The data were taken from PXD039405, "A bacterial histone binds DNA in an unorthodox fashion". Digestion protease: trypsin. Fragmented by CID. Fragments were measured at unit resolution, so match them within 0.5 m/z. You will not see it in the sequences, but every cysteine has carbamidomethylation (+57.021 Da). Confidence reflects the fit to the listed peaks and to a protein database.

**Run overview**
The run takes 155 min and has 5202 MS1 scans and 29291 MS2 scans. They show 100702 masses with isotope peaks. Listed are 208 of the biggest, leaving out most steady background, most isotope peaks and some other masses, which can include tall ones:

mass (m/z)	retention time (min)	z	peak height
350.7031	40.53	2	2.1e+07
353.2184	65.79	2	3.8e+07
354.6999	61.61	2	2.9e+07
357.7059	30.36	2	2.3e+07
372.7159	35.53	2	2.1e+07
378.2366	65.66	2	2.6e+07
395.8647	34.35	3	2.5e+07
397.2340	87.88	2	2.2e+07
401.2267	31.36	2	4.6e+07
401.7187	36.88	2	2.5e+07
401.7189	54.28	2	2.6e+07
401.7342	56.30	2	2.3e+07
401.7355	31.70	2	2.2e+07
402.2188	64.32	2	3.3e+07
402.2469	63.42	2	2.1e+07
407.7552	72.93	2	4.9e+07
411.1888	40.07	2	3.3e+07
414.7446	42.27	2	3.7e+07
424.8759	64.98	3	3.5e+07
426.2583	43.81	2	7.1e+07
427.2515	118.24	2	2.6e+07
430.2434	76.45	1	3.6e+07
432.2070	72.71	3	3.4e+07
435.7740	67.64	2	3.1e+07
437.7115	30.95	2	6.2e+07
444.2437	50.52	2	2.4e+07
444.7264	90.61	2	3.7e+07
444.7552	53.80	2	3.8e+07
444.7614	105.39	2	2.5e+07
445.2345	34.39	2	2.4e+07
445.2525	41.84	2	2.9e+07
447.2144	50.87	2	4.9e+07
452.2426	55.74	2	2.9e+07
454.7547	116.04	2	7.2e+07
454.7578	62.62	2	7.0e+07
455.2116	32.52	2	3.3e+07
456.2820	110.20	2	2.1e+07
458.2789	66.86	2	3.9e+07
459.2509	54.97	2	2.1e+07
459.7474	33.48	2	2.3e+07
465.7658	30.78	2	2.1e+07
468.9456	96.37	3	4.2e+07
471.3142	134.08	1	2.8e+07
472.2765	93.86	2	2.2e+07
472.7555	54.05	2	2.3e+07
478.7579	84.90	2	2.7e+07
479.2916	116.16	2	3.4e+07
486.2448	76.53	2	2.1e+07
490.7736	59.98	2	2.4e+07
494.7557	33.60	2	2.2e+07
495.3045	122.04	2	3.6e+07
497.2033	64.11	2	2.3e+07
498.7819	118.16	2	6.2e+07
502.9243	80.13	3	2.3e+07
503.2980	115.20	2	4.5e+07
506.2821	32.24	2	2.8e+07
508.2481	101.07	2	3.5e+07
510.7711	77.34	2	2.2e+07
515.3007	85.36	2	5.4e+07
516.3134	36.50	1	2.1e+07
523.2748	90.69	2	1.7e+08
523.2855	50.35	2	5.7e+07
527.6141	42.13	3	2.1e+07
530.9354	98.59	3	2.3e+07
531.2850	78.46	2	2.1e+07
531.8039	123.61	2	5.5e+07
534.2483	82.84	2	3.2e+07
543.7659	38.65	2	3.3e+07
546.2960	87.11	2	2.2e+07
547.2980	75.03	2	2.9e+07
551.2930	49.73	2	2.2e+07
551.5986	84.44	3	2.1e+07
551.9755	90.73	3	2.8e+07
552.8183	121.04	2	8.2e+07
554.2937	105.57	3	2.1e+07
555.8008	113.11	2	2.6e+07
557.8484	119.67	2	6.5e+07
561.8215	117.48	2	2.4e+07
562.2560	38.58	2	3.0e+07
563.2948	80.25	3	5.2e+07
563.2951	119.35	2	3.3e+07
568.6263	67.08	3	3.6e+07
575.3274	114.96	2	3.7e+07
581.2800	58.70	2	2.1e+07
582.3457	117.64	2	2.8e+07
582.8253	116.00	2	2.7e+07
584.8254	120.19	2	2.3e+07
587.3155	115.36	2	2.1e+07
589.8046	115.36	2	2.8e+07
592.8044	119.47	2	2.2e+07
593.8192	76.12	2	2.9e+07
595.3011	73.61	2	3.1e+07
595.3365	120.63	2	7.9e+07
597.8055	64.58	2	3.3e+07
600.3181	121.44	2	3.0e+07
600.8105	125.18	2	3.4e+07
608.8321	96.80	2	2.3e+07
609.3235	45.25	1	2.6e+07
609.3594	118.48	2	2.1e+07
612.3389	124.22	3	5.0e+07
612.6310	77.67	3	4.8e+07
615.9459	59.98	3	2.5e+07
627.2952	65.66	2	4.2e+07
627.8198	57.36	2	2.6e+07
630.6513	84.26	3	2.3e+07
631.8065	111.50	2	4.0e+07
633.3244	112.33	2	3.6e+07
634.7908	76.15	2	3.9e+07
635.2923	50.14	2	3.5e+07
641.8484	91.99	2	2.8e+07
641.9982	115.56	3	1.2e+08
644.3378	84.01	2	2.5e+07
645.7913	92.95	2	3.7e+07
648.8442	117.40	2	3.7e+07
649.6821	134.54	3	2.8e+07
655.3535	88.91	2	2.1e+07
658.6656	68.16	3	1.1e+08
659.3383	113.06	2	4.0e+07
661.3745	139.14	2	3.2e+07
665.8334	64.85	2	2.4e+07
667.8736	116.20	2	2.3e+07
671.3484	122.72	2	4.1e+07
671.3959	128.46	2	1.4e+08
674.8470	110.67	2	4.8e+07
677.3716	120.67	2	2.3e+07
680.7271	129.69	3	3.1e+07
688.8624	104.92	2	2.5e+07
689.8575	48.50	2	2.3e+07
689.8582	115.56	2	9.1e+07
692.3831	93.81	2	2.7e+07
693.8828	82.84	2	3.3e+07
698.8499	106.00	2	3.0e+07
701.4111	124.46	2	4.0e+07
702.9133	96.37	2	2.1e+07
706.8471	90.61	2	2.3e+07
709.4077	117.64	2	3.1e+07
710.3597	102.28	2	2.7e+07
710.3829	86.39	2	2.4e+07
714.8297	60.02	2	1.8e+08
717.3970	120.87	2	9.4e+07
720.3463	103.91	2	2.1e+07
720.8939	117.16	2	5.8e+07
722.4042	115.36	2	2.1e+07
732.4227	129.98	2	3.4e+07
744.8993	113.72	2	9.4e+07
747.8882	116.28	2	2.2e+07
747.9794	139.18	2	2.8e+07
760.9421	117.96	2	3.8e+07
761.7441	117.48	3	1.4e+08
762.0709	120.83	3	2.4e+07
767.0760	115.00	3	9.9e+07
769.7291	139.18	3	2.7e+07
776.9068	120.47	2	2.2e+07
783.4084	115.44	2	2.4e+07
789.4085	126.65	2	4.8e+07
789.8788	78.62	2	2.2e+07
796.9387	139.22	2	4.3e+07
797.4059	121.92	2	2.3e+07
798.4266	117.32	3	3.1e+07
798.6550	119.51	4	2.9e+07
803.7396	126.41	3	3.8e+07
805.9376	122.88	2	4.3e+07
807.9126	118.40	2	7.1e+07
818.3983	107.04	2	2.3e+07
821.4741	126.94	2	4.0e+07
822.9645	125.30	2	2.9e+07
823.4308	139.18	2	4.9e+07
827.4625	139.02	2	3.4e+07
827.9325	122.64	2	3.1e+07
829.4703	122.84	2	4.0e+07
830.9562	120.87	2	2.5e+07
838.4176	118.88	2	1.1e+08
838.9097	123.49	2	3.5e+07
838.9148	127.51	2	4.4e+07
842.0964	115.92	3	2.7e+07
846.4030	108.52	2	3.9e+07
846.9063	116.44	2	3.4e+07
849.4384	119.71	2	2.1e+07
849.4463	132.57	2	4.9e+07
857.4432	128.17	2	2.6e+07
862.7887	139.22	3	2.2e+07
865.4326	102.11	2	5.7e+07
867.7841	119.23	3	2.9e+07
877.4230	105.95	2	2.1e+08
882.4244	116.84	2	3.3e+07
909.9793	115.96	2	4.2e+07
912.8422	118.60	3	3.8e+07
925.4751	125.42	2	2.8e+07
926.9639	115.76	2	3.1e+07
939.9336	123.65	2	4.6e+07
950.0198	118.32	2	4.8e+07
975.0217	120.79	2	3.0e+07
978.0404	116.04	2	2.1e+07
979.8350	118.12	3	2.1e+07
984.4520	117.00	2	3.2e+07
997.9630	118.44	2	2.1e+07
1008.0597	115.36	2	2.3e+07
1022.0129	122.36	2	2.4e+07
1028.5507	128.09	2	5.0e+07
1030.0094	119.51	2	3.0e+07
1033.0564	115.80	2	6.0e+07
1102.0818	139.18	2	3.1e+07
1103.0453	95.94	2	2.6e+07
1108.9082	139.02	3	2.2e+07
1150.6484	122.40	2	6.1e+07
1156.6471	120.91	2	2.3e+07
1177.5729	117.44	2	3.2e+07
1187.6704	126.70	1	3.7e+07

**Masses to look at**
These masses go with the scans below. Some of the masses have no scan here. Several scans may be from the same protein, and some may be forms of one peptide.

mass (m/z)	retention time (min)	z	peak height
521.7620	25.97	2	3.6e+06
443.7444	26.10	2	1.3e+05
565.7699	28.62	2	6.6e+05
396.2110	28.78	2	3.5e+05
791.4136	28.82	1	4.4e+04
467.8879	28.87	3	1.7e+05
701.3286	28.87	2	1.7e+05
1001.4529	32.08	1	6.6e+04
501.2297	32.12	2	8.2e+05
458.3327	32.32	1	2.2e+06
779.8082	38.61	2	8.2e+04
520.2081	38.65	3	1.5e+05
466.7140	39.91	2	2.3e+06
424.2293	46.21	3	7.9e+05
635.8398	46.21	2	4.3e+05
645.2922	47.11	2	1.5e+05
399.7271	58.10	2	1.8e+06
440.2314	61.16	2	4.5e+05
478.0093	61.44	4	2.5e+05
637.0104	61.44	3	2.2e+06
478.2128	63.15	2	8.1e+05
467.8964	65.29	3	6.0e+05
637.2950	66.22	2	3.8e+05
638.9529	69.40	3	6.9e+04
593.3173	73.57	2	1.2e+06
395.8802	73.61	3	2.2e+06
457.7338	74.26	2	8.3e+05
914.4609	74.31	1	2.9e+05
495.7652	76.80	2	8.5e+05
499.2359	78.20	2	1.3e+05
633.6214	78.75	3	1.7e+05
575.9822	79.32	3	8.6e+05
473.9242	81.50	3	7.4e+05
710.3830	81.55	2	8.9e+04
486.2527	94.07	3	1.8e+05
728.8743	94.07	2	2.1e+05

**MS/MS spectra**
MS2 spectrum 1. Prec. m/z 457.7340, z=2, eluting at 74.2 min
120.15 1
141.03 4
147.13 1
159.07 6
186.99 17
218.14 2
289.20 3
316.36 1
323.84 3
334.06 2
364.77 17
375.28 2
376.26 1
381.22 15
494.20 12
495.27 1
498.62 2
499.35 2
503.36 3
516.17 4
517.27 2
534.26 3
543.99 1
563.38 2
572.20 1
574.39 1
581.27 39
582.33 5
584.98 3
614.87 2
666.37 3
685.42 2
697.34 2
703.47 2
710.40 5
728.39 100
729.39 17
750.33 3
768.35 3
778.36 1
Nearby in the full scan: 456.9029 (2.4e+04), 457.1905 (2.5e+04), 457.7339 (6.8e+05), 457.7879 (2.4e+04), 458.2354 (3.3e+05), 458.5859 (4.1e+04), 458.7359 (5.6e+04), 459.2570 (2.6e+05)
Likeliest peptide: GEFSIYAK (99%)
Protein: Lysine--tRNA ligase (lysS, Q6MKP9)
Marked peaks: 147.13 y1, 218.14 y2, 381.22 y3, 494.20 y4, 581.27 y5, 728.39 y6, 364.77 y6(2+), 186.99 b2, 334.06 b3, 534.26 b5, 768.35 b7, 710.40 y6-H2O, 516.17 b5-H2O, 750.33 b7-H2O, 159.07 a2, 495.27 y4 iso1, 517.27 b5-H2O iso1, 582.33 y5 iso1, 729.39 y6 iso1

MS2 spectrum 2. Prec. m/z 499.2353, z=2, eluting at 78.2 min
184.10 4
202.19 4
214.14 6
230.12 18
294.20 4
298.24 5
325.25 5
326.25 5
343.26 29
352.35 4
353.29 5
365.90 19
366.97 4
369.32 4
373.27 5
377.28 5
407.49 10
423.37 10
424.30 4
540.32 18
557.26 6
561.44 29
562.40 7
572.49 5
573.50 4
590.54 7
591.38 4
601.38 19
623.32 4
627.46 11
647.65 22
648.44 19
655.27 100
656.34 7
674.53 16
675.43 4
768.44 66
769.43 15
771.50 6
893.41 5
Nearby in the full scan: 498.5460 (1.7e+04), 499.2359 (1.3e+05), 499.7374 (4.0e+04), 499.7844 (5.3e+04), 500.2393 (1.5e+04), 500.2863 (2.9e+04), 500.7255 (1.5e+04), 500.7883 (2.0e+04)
Likeliest peptide: NDIDVFM[Oxidation]K (99%)
Protein: Thiol:disulfide interchange protein tlpA (resA, Q6MJ38)
Marked peaks: 294.20 y2, 540.32 y4, 655.27 y5, 768.44 y6, 230.12 b2, 343.26 b3, 557.26 b5, 325.25 b3-H2O, 202.19 a2, 656.34 y5 iso1, 769.43 y6 iso1

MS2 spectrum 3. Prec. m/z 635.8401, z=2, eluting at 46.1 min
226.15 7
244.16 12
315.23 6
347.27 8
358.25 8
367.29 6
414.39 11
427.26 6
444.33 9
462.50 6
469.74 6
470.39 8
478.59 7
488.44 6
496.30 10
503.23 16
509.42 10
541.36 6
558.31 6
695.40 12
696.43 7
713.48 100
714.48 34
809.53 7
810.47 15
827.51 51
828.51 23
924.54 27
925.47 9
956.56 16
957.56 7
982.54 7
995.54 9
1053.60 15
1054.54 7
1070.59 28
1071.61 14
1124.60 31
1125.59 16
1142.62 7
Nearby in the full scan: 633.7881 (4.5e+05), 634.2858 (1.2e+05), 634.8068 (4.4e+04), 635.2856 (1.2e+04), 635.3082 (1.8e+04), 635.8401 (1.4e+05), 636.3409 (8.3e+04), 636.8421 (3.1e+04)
Likeliest peptide: SINENPLRAEK (98%)
Protein: Lysine--tRNA ligase (lysS, Q6MKP9)
Marked peaks: 347.27 y3, 503.23 y4, 713.48 y6, 827.51 y7, 414.39 y7(2+), 956.56 y8, 1070.59 y9, 315.23 b3, 444.33 b4, 558.31 b5, 924.54 b8, 995.54 b9, 1124.60 b10, 695.40 y6-H2O, 809.53 y7-H2O, 810.47 y7-NH3, 1053.60 y9-NH3, 427.26 b4-NH3, 541.36 b5-NH3, 714.48 y6 iso1, 828.51 y7 iso1, 925.47 b8 iso1, 957.56 y8 iso1, 1054.54 y9-NH3 iso1, 1071.61 y9 iso1, 1125.59 b10 iso1

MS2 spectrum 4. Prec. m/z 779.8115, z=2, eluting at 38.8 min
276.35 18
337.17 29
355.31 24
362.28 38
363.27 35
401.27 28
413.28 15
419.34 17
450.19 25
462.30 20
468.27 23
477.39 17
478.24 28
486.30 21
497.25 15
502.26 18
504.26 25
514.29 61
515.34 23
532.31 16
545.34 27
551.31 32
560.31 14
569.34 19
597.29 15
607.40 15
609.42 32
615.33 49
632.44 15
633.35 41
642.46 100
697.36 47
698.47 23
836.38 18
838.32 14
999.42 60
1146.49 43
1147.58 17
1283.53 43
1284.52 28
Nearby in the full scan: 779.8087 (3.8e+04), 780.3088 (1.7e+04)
Likeliest peptide: M[Oxidation]QHFYDNESDEK (99%)
Protein: 6-hydroxymethylpterin diphosphokinase MptE-like domain-containing protein (Bd1677, Q6MMF6)
Marked peaks: 478.24 y4, 607.40 y5, 836.38 y7, 999.42 y8, 1146.49 y9, 1283.53 y10, 413.28 b3, 560.31 b4, 838.32 b6, 532.31 a4 or b8-H2O(2+), 633.35 y10-H2O(2+) or b10-H2O(2+), 642.46 y10(2+) or b10(2+), 1147.58 y9 iso1, 1284.52 y10 iso1

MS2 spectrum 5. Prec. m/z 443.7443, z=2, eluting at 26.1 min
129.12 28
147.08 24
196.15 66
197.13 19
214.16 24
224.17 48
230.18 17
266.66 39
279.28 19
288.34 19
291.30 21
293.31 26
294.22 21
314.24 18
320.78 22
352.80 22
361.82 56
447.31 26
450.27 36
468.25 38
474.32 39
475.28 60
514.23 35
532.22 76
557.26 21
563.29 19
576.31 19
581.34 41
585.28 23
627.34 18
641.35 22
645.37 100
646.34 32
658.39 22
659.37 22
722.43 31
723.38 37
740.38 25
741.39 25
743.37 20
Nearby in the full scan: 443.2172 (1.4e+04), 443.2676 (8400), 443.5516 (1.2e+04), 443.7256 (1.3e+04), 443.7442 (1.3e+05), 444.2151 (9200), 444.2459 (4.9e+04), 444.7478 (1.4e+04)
Likeliest peptide: QILHTM[Oxidation]K (98%)
Protein: Putative oxidoreductase (Bd0037, Q6MRN8)
Marked peaks: 147.08 y1, 532.22 y4, 266.66 y4(2+), 645.37 y5, 740.38 b6, 129.12 y1-H2O, 627.34 y5-H2O, 741.39 y6-NH3, 224.17 b2-H2O, 474.32 b4-H2O, 576.31 b5-NH3, 722.43 b6-H2O, 214.16 a2, 646.34 y5 iso1

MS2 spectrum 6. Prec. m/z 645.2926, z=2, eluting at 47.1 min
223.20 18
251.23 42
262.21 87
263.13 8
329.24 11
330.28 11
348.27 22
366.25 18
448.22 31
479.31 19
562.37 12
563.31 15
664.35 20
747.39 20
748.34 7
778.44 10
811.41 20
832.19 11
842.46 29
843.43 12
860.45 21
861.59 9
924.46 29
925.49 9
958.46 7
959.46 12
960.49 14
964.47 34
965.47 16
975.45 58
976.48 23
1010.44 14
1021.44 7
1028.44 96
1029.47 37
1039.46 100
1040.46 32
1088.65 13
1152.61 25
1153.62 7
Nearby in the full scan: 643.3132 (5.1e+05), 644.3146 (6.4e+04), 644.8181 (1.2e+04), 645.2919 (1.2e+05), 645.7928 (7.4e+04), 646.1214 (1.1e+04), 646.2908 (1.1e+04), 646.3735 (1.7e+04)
Likeliest peptide: HLDLM[Oxidation]TDADSR (99%)
Protein: Lysine--tRNA ligase (lysS, Q6MKP9)
Marked peaks: 262.21 y2, 448.22 y4, 563.31 y5, 664.35 y6, 811.41 y7, 924.46 y8, 1039.46 y9, 1152.61 y10, 251.23 b2, 366.25 b3, 479.31 b4, 842.46 b7, 1028.44 b9, 1021.44 y9-H2O, 348.27 b3-H2O, 1010.44 b9-H2O, 223.20 a2, 843.43 b7 iso1, 925.49 y8 iso1, 1029.47 b9 iso1, 1040.46 y9 iso1, 1153.62 y10 iso1

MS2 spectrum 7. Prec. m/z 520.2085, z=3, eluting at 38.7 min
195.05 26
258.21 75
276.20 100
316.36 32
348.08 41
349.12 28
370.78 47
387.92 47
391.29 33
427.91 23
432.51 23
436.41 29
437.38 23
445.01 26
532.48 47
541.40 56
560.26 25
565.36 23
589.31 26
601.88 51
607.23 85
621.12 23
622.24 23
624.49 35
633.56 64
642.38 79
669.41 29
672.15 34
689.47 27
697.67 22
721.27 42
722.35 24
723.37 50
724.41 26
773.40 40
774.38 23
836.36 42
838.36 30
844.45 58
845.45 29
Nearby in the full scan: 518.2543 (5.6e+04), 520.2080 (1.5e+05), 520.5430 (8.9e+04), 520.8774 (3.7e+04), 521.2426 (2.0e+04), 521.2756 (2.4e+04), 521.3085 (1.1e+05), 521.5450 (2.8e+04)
The same neutral mass as scan 4, in a different charge state and at about the same time. Shared peaks include scan 4's b4, b6, y5 and y7.
Likeliest peptide: M[Oxidation]QHFYDNESDEK (99%)
Protein: 6-hydroxymethylpterin diphosphokinase MptE-like domain-containing protein (Bd1677, Q6MMF6)
Marked peaks: 276.20 y2, 391.29 y3, 607.23 y5, 721.27 y6, 836.36 y7, 560.26 b4, 723.37 b5, 838.36 b6, 541.40 b8(2+), 589.31 y5-H2O, 642.38 b10(2+) or y10(2+), 722.35 y6 iso1, 724.41 b5 iso1

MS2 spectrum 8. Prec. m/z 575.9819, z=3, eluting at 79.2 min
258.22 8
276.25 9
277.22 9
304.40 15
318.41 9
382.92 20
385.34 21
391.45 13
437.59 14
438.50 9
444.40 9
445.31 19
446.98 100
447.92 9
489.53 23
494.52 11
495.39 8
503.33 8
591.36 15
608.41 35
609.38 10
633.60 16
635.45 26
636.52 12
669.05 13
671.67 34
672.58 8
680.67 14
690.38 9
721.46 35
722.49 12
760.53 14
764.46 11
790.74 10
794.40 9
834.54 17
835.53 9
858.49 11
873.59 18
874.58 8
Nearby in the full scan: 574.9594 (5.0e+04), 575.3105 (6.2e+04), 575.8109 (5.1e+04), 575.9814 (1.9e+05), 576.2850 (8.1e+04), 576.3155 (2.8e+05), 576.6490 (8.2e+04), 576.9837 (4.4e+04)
Likeliest peptide: IRDLHEQLLFANEK (99%)
Protein: diguanylate cyclase (pleD, Q6MQU2)
Marked peaks: 276.25 y2, 608.41 y5, 721.46 y6, 834.54 y7, 671.67 y11(2+), 385.34 b3, 635.45 b5, 318.41 b5(2+), 764.46 b6, 382.92 b6(2+), 446.98 b7(2+), 503.33 b8(2+), 633.60 b10(2+), 669.05 b11(2+), 790.74 b13(2+), 258.22 y2-H2O, 591.36 y5-NH3, 494.52 b8-H2O(2+), 609.38 y5 iso1, 636.52 b5 iso1, 722.49 y6 iso1, 835.53 y7 iso1

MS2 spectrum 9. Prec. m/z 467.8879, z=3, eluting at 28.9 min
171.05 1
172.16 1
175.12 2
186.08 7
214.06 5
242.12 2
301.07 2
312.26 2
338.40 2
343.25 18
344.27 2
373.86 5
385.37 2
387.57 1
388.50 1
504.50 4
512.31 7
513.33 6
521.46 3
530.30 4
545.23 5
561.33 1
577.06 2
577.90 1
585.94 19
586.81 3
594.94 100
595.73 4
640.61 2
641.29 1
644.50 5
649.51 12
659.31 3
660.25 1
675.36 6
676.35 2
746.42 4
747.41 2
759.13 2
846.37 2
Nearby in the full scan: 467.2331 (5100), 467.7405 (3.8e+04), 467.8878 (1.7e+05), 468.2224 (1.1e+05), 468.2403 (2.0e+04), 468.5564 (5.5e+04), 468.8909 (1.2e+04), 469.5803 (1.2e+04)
Likeliest peptide: NVYHTQNSDPAR (99%)
Protein: Putative oxidoreductase (Bd0037, Q6MRN8)
Marked peaks: 175.12 y1, 343.25 y3, 545.23 y5, 659.31 y6, 594.94 y10(2+), 644.50 y11(2+), 214.06 b2, 530.30 b9(2+), 585.94 y10-H2O(2+), 186.08 a2, 660.25 y6 iso1

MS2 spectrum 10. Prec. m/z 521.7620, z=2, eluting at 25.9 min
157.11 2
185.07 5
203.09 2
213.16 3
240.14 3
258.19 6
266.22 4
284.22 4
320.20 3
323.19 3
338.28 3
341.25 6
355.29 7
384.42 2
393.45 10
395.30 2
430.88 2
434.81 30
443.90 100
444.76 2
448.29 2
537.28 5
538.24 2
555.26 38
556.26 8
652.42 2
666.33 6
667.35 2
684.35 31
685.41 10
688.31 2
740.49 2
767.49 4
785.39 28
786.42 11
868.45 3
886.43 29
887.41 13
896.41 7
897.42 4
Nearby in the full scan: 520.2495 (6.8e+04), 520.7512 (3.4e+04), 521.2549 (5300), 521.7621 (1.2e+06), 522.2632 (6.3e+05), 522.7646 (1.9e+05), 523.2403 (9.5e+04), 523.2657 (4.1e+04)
Likeliest peptide: GVTTEAEAHK (99%)
Protein: diguanylate cyclase (pleD, Q6MQU2)
Marked peaks: 284.22 y2, 355.29 y3, 555.26 y5, 684.35 y6, 785.39 y7, 393.45 y7(2+), 886.43 y8, 443.90 y8(2+), 157.11 b2, 258.19 b3, 688.31 b7, 896.41 b9, 266.22 y2-H2O, 338.28 y3-NH3, 537.28 y5-H2O, 666.33 y6-H2O, 767.49 y7-H2O, 434.81 y8-H2O(2+), 240.14 b3-H2O, 341.25 b4-H2O, 556.26 y5 iso1, 685.41 y6 iso1, 786.42 y7 iso1, 887.41 y8 iso1, 897.42 b9 iso1

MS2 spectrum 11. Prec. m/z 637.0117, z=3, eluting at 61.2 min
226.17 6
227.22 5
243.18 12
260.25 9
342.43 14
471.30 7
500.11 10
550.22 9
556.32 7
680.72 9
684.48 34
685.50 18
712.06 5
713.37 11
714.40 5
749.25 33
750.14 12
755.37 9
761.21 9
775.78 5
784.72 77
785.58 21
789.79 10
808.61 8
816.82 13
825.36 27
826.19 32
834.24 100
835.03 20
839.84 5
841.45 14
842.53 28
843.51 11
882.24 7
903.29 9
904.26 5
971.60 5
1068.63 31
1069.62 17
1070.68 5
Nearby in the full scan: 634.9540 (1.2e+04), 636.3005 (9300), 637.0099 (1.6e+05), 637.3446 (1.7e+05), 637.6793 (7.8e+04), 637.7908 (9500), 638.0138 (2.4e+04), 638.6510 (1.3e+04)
Likeliest peptide: NQVAHYKPESAPVVEIK (99%)
Protein: diguanylate cyclase (pleD, Q6MQU2)
Marked peaks: 260.25 y2, 684.48 y6, 755.37 y7, 842.53 y8, 971.60 y9, 1068.63 y10, 680.72 y12(2+), 749.25 y13(2+), 784.72 y14(2+), 834.24 y15(2+), 556.32 y15(3+), 243.18 b2, 550.22 b5, 713.37 b6, 841.45 b7, 761.21 b14(2+), 882.24 b16(2+), 471.30 y4-NH3, 226.17 b2-NH3, 685.50 y6 iso1, 714.40 b6 iso1, 843.51 y8 iso1, 1069.62 y10 iso1

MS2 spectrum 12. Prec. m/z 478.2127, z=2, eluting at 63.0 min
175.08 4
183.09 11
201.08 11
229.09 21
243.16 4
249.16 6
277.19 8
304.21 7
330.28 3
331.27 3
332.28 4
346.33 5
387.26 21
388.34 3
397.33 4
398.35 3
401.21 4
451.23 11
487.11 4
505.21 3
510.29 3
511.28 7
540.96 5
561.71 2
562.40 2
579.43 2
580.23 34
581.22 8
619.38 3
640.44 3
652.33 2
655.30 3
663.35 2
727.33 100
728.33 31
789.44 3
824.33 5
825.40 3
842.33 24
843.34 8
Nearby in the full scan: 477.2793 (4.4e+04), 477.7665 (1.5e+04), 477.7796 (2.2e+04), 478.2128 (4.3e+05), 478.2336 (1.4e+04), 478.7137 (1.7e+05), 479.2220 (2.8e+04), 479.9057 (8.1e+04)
Likeliest peptide: LDFEM[Oxidation]ER (99%)
Protein: diguanylate cyclase (pleD, Q6MQU2)
Marked peaks: 175.08 y1, 304.21 y2, 451.23 y3, 580.23 y4, 727.33 y5, 842.33 y6, 229.09 b2, 505.21 b4, 652.33 b5, 824.33 y6-H2O, 201.08 a2, 581.22 y4 iso1, 728.33 y5 iso1, 843.34 y6 iso1

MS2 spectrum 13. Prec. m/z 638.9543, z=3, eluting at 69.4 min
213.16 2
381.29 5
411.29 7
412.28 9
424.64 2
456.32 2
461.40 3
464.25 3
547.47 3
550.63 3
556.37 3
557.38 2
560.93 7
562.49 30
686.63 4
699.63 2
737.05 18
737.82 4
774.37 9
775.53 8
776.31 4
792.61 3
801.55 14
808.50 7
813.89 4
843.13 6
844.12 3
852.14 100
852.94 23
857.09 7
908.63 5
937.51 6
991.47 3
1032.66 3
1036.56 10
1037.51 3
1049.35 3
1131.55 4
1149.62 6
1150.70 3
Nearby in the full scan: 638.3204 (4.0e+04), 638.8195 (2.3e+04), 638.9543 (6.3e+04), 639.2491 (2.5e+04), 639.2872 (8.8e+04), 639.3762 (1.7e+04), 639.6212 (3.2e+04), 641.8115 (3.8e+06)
Likeliest peptide: VLTETNHAGAM[Oxidation]YFCER (99%)
Protein: diguanylate cyclase (pleD, Q6MQU2)
Marked peaks: 464.25 y3, 774.37 y5, 461.40 y6(2+), 1049.35 y8, 560.93 y9(2+), 737.05 y12(2+), 801.55 y13(2+), 852.14 y14(2+), 908.63 y15(2+), 213.16 b2, 562.49 b11-H2O(2+) or y14-H2O(3+)

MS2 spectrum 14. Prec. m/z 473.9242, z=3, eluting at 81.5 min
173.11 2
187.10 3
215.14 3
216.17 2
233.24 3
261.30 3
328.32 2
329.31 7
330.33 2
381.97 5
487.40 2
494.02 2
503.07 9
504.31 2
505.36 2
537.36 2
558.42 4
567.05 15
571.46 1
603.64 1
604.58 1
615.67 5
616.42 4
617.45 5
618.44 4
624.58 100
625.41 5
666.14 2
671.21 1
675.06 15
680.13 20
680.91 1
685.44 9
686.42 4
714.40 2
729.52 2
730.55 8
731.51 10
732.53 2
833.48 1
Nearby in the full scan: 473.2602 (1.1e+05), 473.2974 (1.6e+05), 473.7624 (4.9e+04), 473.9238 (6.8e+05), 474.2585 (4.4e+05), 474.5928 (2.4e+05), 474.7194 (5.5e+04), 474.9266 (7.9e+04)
Likeliest peptide: ATDQEIFQAIRK (99%)
Protein: Lysine--tRNA ligase (lysS, Q6MKP9)
Marked peaks: 487.40 y4, 381.97 y6(2+), 567.05 y9(2+), 624.58 y10(2+), 675.06 y11(2+), 173.11 b2, 503.07 y8(2+) or b9(2+)

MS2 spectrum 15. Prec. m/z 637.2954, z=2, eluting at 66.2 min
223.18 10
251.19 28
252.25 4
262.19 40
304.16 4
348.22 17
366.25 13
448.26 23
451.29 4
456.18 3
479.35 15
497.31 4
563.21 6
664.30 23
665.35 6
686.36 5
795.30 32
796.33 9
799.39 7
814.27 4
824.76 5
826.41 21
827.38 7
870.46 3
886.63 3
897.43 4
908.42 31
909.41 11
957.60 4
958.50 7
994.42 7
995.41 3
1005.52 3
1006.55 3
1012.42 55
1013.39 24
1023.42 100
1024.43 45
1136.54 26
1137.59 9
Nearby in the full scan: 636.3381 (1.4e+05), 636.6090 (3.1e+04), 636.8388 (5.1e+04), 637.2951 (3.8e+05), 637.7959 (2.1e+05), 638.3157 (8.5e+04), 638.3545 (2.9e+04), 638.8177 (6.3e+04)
Relative to scan 6, this peptide measures about 15.99 Da lighter. The peaks in common include scan 6's b2, b3, b4, y2, y4, y5 and y6. Shifted by that mass: that scan's b7 to 826.41, b9 to 1012.42, y7 to 795.30, y8 to 908.42, y9 to 1023.42.
Likeliest peptide: HLDLMTDADSR (99%)
Protein: Lysine--tRNA ligase (lysS, Q6MKP9)
Marked peaks: 262.19 y2, 448.26 y4, 563.21 y5, 664.30 y6, 795.30 y7, 908.42 y8, 1023.42 y9, 1136.54 y10, 251.19 b2, 366.25 b3, 479.35 b4, 826.41 b7, 897.43 b8, 1012.42 b9, 1005.52 y9-H2O, 1006.55 y9-NH3, 348.22 b3-H2O, 994.42 b9-H2O, 223.18 a2, 451.29 a4, 665.35 y6 iso1, 796.33 y7 iso1, 827.38 b7 iso1, 909.41 y8 iso1, 995.41 b9-H2O iso1, 1013.39 b9 iso1, 1024.43 y9 iso1, 1137.59 y10 iso1

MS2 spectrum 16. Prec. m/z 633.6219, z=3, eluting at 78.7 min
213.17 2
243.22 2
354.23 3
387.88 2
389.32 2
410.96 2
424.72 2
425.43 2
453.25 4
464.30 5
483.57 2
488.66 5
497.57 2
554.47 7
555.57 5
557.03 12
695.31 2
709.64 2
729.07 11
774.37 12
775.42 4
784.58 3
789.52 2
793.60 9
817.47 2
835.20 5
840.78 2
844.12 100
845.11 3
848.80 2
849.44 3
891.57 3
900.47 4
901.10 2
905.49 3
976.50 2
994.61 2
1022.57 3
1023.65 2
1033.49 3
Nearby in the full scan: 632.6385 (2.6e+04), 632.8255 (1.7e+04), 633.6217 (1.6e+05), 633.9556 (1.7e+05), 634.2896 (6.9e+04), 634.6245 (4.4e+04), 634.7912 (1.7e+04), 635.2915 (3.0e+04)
Against scan 13, this peptide measures about 16.00 Da lighter. The peaks in common include that scan's b2, y3 and y5. Shifted by that mass, divided by the ion's charge: that scan's y8 to 1033.49, y12(2+) to 729.07, y13(2+) to 793.60, y14(2+) to 844.12, y15(2+) to 900.47.
Likeliest peptide: VLTETNHAGAMYFCER (99%)
Protein: diguanylate cyclase (pleD, Q6MQU2)
Marked peaks: 464.30 y3, 774.37 y5, 387.88 y5(2+), 1033.49 y8, 729.07 y12(2+), 793.60 y13(2+), 844.12 y14(2+), 900.47 y15(2+), 213.17 b2, 994.61 b10, 557.03 y14-H2O(3+), 891.57 y15-H2O(2+), 849.44 b8-NH3, 554.47 b11-H2O(2+), 775.42 y5 iso1

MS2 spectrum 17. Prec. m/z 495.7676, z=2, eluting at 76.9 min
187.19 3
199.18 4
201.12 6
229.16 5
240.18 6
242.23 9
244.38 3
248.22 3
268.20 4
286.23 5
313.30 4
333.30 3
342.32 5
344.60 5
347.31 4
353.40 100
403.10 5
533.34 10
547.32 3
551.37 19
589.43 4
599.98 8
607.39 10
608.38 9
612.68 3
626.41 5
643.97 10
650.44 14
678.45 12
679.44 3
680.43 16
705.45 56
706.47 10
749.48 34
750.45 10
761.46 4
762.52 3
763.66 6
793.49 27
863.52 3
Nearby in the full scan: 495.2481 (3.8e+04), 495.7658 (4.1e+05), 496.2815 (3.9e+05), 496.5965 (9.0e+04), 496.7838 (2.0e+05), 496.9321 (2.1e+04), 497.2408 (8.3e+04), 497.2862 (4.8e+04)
Likeliest peptide: EGVPNFVTK (95%)
Protein: Thiol:disulfide interchange protein tlpA (resA, Q6MJ38)
Marked peaks: 248.22 y2, 347.31 y3, 705.45 y6, 353.40 y6(2+), 187.19 b2, 286.23 b3, 268.20 b3-H2O, 626.41 b6-H2O, 706.47 y6 iso1

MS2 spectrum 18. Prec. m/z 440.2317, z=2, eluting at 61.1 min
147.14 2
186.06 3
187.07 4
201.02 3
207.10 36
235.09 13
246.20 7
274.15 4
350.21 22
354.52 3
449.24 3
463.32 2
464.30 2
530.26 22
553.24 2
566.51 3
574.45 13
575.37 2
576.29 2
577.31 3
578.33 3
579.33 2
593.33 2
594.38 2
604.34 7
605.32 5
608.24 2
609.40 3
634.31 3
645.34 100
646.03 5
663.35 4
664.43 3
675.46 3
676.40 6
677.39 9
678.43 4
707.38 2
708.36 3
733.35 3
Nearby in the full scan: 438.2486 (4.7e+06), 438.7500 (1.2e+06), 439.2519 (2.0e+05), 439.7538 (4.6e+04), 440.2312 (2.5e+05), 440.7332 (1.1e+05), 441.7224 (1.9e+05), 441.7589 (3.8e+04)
Likeliest peptide: SFDVGQVK (98%)
Protein: 6-hydroxymethylpterin diphosphokinase MptE-like domain-containing protein (Bd1677, Q6MMF6)
Marked peaks: 147.14 y1, 246.20 y2, 530.26 y5, 645.34 y6, 235.09 b2, 350.21 b3, 449.24 b4, 634.31 b6, 733.35 b7, 207.10 a2

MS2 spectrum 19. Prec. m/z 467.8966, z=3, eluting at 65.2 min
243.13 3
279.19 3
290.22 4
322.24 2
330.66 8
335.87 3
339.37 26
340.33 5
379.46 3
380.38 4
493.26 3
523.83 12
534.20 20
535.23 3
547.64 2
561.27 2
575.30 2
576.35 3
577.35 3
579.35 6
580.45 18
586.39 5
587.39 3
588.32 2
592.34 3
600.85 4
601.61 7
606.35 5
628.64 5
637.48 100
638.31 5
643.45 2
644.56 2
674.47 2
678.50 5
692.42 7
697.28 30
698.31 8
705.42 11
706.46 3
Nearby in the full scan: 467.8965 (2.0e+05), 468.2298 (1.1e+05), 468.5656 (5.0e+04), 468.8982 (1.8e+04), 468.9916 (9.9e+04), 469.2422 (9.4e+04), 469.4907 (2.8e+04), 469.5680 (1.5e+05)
Likeliest peptide: GANIHIVYDEDR (99%)
Protein: Thiol:disulfide interchange protein tlpA (resA, Q6MJ38)
Marked peaks: 290.22 y2, 534.20 y4, 697.28 y5, 523.83 y8(2+), 580.45 y9(2+), 637.48 y10(2+), 243.13 b3, 493.26 b5, 606.35 b6, 705.42 b7, 535.23 y4 iso1, 698.31 y5 iso1, 706.46 b7 iso1

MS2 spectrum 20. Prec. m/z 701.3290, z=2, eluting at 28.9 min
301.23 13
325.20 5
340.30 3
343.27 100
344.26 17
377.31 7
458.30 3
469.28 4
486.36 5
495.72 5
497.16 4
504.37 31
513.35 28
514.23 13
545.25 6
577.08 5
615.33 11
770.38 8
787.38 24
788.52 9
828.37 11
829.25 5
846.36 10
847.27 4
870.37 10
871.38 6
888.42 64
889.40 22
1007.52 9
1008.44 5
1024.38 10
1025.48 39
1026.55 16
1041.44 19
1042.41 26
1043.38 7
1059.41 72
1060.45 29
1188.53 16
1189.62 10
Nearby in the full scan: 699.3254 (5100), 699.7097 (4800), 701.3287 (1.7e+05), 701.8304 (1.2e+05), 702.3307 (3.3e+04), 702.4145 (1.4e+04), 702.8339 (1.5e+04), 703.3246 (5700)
Likeliest peptide: NVYHTQNSDPAR (99%)
Protein: Putative oxidoreductase (Bd0037, Q6MRN8)
Marked peaks: 343.27 y3, 458.30 y4, 545.25 y5, 787.38 y7, 888.42 y8, 1025.48 y9, 513.35 y9(2+), 1188.53 y10, 377.31 b3, 514.23 b4, 615.33 b5, 1059.41 b9, 325.20 y3-H2O, 770.38 y7-NH3, 870.37 y8-H2O, 1007.52 y9-H2O, 504.37 y9-H2O(2+), 497.16 b4-NH3, 1041.44 b9-H2O, 1042.41 b9-NH3, 486.36 a4, 788.52 y7 iso1, 889.40 y8 iso1, 1026.55 y9 iso1, 1043.38 b9-NH3 iso1, 1060.45 b9 iso1, 1189.62 y10 iso1

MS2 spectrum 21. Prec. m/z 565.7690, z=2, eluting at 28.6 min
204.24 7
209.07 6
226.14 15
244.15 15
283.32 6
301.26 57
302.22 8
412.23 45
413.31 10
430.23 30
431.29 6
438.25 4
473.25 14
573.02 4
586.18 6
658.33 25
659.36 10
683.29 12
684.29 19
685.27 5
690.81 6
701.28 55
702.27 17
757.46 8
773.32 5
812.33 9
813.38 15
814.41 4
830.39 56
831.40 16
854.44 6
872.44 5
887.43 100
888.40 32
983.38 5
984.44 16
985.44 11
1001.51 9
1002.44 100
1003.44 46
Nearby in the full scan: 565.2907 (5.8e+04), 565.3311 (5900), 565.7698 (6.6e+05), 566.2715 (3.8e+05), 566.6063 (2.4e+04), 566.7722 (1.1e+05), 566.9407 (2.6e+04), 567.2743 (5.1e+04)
Likeliest peptide: KN[Deamidated]GGDIDEPGK (30%)
Protein: Lysine--tRNA ligase (lysS, Q6MKP9), if the peptide is right
Marked peaks: 204.24 y2, 430.23 y4, 658.33 y6, 773.32 y7, 830.39 y8, 887.43 y9, 1002.44 y10, 244.15 b2, 473.25 b5, 586.18 b6, 701.28 b7, 984.44 b10, 412.23 y4-H2O, 226.14 b2-H2O, 683.29 b7-H2O, 684.29 b7-NH3, 812.33 b8-H2O, 301.26 y3 or b3, 813.38 b8-NH3 or y8-NH3, 413.31 y4-H2O iso1, 431.29 y4 iso1, 659.36 y6 iso1, 685.27 b7-NH3 iso1, 702.27 b7 iso1, 831.40 y8 iso1, 888.40 y9 iso1, 1003.44 y10 iso1

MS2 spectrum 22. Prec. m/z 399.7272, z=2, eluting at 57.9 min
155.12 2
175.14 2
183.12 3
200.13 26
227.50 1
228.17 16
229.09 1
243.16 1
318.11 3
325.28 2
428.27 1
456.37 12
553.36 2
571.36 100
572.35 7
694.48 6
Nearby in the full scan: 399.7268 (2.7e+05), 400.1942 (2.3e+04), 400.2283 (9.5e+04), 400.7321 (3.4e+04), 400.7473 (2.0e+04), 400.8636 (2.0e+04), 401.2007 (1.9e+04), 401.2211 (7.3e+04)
Likeliest peptide: NIDIPAR (70%); else NIDLPAR (25%)
Protein: diguanylate cyclase (pleD, Q6MQU2)
Marked peaks (first sequence): 175.14 y1, 456.37 y4, 571.36 y5, 228.17 b2, 200.13 a2, 572.35 y5 iso1

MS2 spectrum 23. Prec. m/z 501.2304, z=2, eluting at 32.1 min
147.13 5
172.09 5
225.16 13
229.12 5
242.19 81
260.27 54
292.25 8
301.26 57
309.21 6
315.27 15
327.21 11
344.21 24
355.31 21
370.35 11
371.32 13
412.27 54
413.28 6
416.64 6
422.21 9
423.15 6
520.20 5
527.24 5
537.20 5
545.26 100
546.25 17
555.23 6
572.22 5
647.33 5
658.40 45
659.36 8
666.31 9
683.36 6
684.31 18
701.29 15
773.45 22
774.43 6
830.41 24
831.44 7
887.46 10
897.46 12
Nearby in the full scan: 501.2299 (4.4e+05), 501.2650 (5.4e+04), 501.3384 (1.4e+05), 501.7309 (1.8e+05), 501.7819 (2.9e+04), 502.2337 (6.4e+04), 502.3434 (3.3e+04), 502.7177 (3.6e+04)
Likeliest peptide: NGGDIDEPGK (99%)
Protein: Lysine--tRNA ligase (lysS, Q6MKP9)
Marked peaks: 147.13 y1, 301.26 y3, 545.26 y5, 658.40 y6, 773.45 y7, 830.41 y8, 887.46 y9, 172.09 b2, 229.12 b3, 344.21 b4, 572.22 b6, 701.29 b7, 412.27 y4-H2O, 527.24 y5-H2O, 327.21 b4-NH3, 555.23 b6-NH3, 683.36 b7-H2O, 684.31 b7-NH3, 546.25 y5 iso1, 659.36 y6 iso1, 774.43 y7 iso1, 831.44 y8 iso1

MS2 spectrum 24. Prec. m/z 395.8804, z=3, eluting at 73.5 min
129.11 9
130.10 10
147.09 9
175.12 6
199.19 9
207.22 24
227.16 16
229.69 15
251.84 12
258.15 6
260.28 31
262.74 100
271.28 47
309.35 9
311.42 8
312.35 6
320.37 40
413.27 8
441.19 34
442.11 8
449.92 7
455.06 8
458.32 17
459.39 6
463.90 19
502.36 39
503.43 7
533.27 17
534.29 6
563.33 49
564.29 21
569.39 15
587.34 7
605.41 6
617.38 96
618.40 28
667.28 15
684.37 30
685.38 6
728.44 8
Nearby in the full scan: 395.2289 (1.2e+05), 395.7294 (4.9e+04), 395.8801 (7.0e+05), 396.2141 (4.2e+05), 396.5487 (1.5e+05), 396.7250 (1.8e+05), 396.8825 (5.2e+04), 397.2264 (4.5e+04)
Likeliest peptide: FHGVQDIEIK (99%)
Protein: Lysine--tRNA ligase (lysS, Q6MKP9)
Marked peaks: 147.09 y1, 260.28 y2, 502.36 y4, 251.84 y4(2+), 617.38 y5, 309.35 y5(2+), 441.19 b4, 569.39 b5, 684.37 b6, 463.90 b8(2+), 129.11 y1-H2O, 130.10 y1-NH3, 728.44 y6-NH3, 667.28 b6-NH3, 413.27 a4, 442.11 b4 iso1, 503.43 y4 iso1, 618.40 y5 iso1, 685.38 b6 iso1

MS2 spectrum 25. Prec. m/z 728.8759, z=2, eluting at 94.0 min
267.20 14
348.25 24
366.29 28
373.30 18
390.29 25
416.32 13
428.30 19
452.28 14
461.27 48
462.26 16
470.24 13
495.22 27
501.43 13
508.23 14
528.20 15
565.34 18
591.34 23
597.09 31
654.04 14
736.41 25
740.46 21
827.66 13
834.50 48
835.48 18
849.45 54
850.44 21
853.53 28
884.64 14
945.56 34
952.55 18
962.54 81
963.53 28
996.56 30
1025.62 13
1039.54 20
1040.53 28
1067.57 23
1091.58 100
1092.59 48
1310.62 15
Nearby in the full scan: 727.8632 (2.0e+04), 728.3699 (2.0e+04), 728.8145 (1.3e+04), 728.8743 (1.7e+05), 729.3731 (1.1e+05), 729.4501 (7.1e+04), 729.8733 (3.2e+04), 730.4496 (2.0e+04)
Relative to scan 8, this peptide measures about 269.19 Da lighter. Recurring here: that scan's y7. Moved by the same mass: scan 8's b5 to 366.29 (b3 here), b6 to 495.22 (b4 here).
Likeliest peptide: DLHEQLLFANEK (99%)
Protein: diguanylate cyclase (pleD, Q6MQU2)
Marked peaks: 390.29 y3, 461.27 y4, 834.50 y7, 962.54 y8, 1091.58 y9, 366.29 b3, 495.22 b4, 736.41 b6, 849.45 b7, 996.56 b8, 1067.57 b9, 1310.62 b11, 945.56 y8-NH3, 348.25 b3-H2O, 1039.54 a9, 591.34 y5-NH3 or b10(2+), 462.26 y4 iso1, 835.48 y7 iso1, 850.44 b7 iso1, 963.53 y8 iso1, 1092.59 y9 iso1

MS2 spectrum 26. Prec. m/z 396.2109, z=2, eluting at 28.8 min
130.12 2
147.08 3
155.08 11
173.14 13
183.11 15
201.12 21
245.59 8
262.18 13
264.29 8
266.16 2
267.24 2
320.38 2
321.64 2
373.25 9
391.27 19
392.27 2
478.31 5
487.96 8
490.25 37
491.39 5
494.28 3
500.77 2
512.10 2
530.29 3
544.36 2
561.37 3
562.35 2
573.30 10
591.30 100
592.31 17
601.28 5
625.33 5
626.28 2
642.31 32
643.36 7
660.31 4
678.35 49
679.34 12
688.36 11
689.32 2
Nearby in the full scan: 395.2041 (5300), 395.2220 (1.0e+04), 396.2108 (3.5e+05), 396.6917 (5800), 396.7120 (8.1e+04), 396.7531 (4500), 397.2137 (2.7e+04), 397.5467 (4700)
Likeliest peptide: ISTVEDK (90%)
Marked peaks: 147.08 y1, 262.18 y2, 391.27 y3, 490.25 y4, 245.59 y4(2+), 591.30 y5, 678.35 y6, 201.12 b2, 530.29 b5, 130.12 y1-NH3, 573.30 y5-H2O, 660.31 y6-H2O, 183.11 b2-H2O, 173.14 a2, 373.25 a4 or y3-H2O, 392.27 y3 iso1, 491.39 y4 iso1, 592.31 y5 iso1, 679.34 y6 iso1

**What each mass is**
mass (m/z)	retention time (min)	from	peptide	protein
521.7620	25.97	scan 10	GVTTEAEAHK	pleD
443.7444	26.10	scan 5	QILHTM[Oxidation]K	Putative oxidoreductase (Q6MRN8)
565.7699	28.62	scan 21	KN[Deamidated]GGDIDEPGK (only a guess)	lysS, if the peptide is right
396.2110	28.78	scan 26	ISTVEDK	-
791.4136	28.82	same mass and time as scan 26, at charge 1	ISTVEDK	-
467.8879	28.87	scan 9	NVYHTQNSDPAR	Putative oxidoreductase (Q6MRN8)
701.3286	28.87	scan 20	NVYHTQNSDPAR	Putative oxidoreductase (Q6MRN8)
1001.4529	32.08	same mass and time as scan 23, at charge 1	NGGDIDEPGK	lysS
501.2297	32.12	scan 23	NGGDIDEPGK	lysS
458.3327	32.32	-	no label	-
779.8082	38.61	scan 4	M[Oxidation]QHFYDNESDEK	6-hydroxymethylpterin diphosphokinase MptE-like domain-containing protein (Q6MMF6)
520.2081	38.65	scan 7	M[Oxidation]QHFYDNESDEK	6-hydroxymethylpterin diphosphokinase MptE-like domain-containing protein (Q6MMF6)
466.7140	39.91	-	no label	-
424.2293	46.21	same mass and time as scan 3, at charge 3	SINENPLRAEK	lysS
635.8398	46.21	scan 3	SINENPLRAEK	lysS
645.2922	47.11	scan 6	HLDLM[Oxidation]TDADSR	lysS
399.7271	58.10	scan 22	NIDIPAR (I or L uncertain)	pleD
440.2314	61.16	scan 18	SFDVGQVK	6-hydroxymethylpterin diphosphokinase MptE-like domain-containing protein (Q6MMF6)
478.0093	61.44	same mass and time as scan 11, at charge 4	NQVAHYKPESAPVVEIK	pleD
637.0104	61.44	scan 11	NQVAHYKPESAPVVEIK	pleD
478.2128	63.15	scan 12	LDFEM[Oxidation]ER	pleD
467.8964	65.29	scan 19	GANIHIVYDEDR	resA
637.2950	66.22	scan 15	HLDLMTDADSR	lysS
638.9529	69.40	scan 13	VLTETNHAGAM[Oxidation]YFCER	pleD
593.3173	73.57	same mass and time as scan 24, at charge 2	FHGVQDIEIK	lysS
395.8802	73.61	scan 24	FHGVQDIEIK	lysS
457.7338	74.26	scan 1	GEFSIYAK	lysS
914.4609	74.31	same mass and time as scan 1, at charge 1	GEFSIYAK	lysS
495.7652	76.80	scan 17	EGVPNFVTK	resA
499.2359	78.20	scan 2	NDIDVFM[Oxidation]K	resA
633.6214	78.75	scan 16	VLTETNHAGAMYFCER	pleD
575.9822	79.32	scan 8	IRDLHEQLLFANEK	pleD
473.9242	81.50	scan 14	ATDQEIFQAIRK	lysS
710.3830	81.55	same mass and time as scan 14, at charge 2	ATDQEIFQAIRK	lysS
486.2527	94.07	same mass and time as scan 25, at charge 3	DLHEQLLFANEK	pleD
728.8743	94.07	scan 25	DLHEQLLFANEK	pleD

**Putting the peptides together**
- Scans 1, 3, 6, 14, 15, 23 and 24: 6 peptides of Lysine--tRNA ligase (lysS, Q6MKP9). These scans cover residues 14-24, 136-143, 159-168, 173-183 and 346-367 of its 504 residues. Scan 21 may belong here too.
- Scans 2, 17 and 19: 3 peptides of Thiol:disulfide interchange protein tlpA (resA, Q6MJ38). These scans cover residues 53-61, 120-127 and 134-145 of its 197 residues.
- Scans 4, 7 and 18: 2 peptides of 6-hydroxymethylpterin diphosphokinase MptE-like domain-containing protein (Bd1677, Q6MMF6). These scans cover residues 61-68 and 200-211 of its 261 residues.
- Scans 5, 9 and 20: 2 peptides of Putative oxidoreductase (Bd0037, Q6MRN8). These scans cover residues 205-216 and 250-256 of its 308 residues.
- Scans 8, 10, 11, 12, 13, 16, 22 and 25: 7 peptides of diguanylate cyclase (pleD, Q6MQU2). These scans cover residues 52-61, 141-154, 177-183, 230-236, 245-260 and 316-332 of its 343 residues.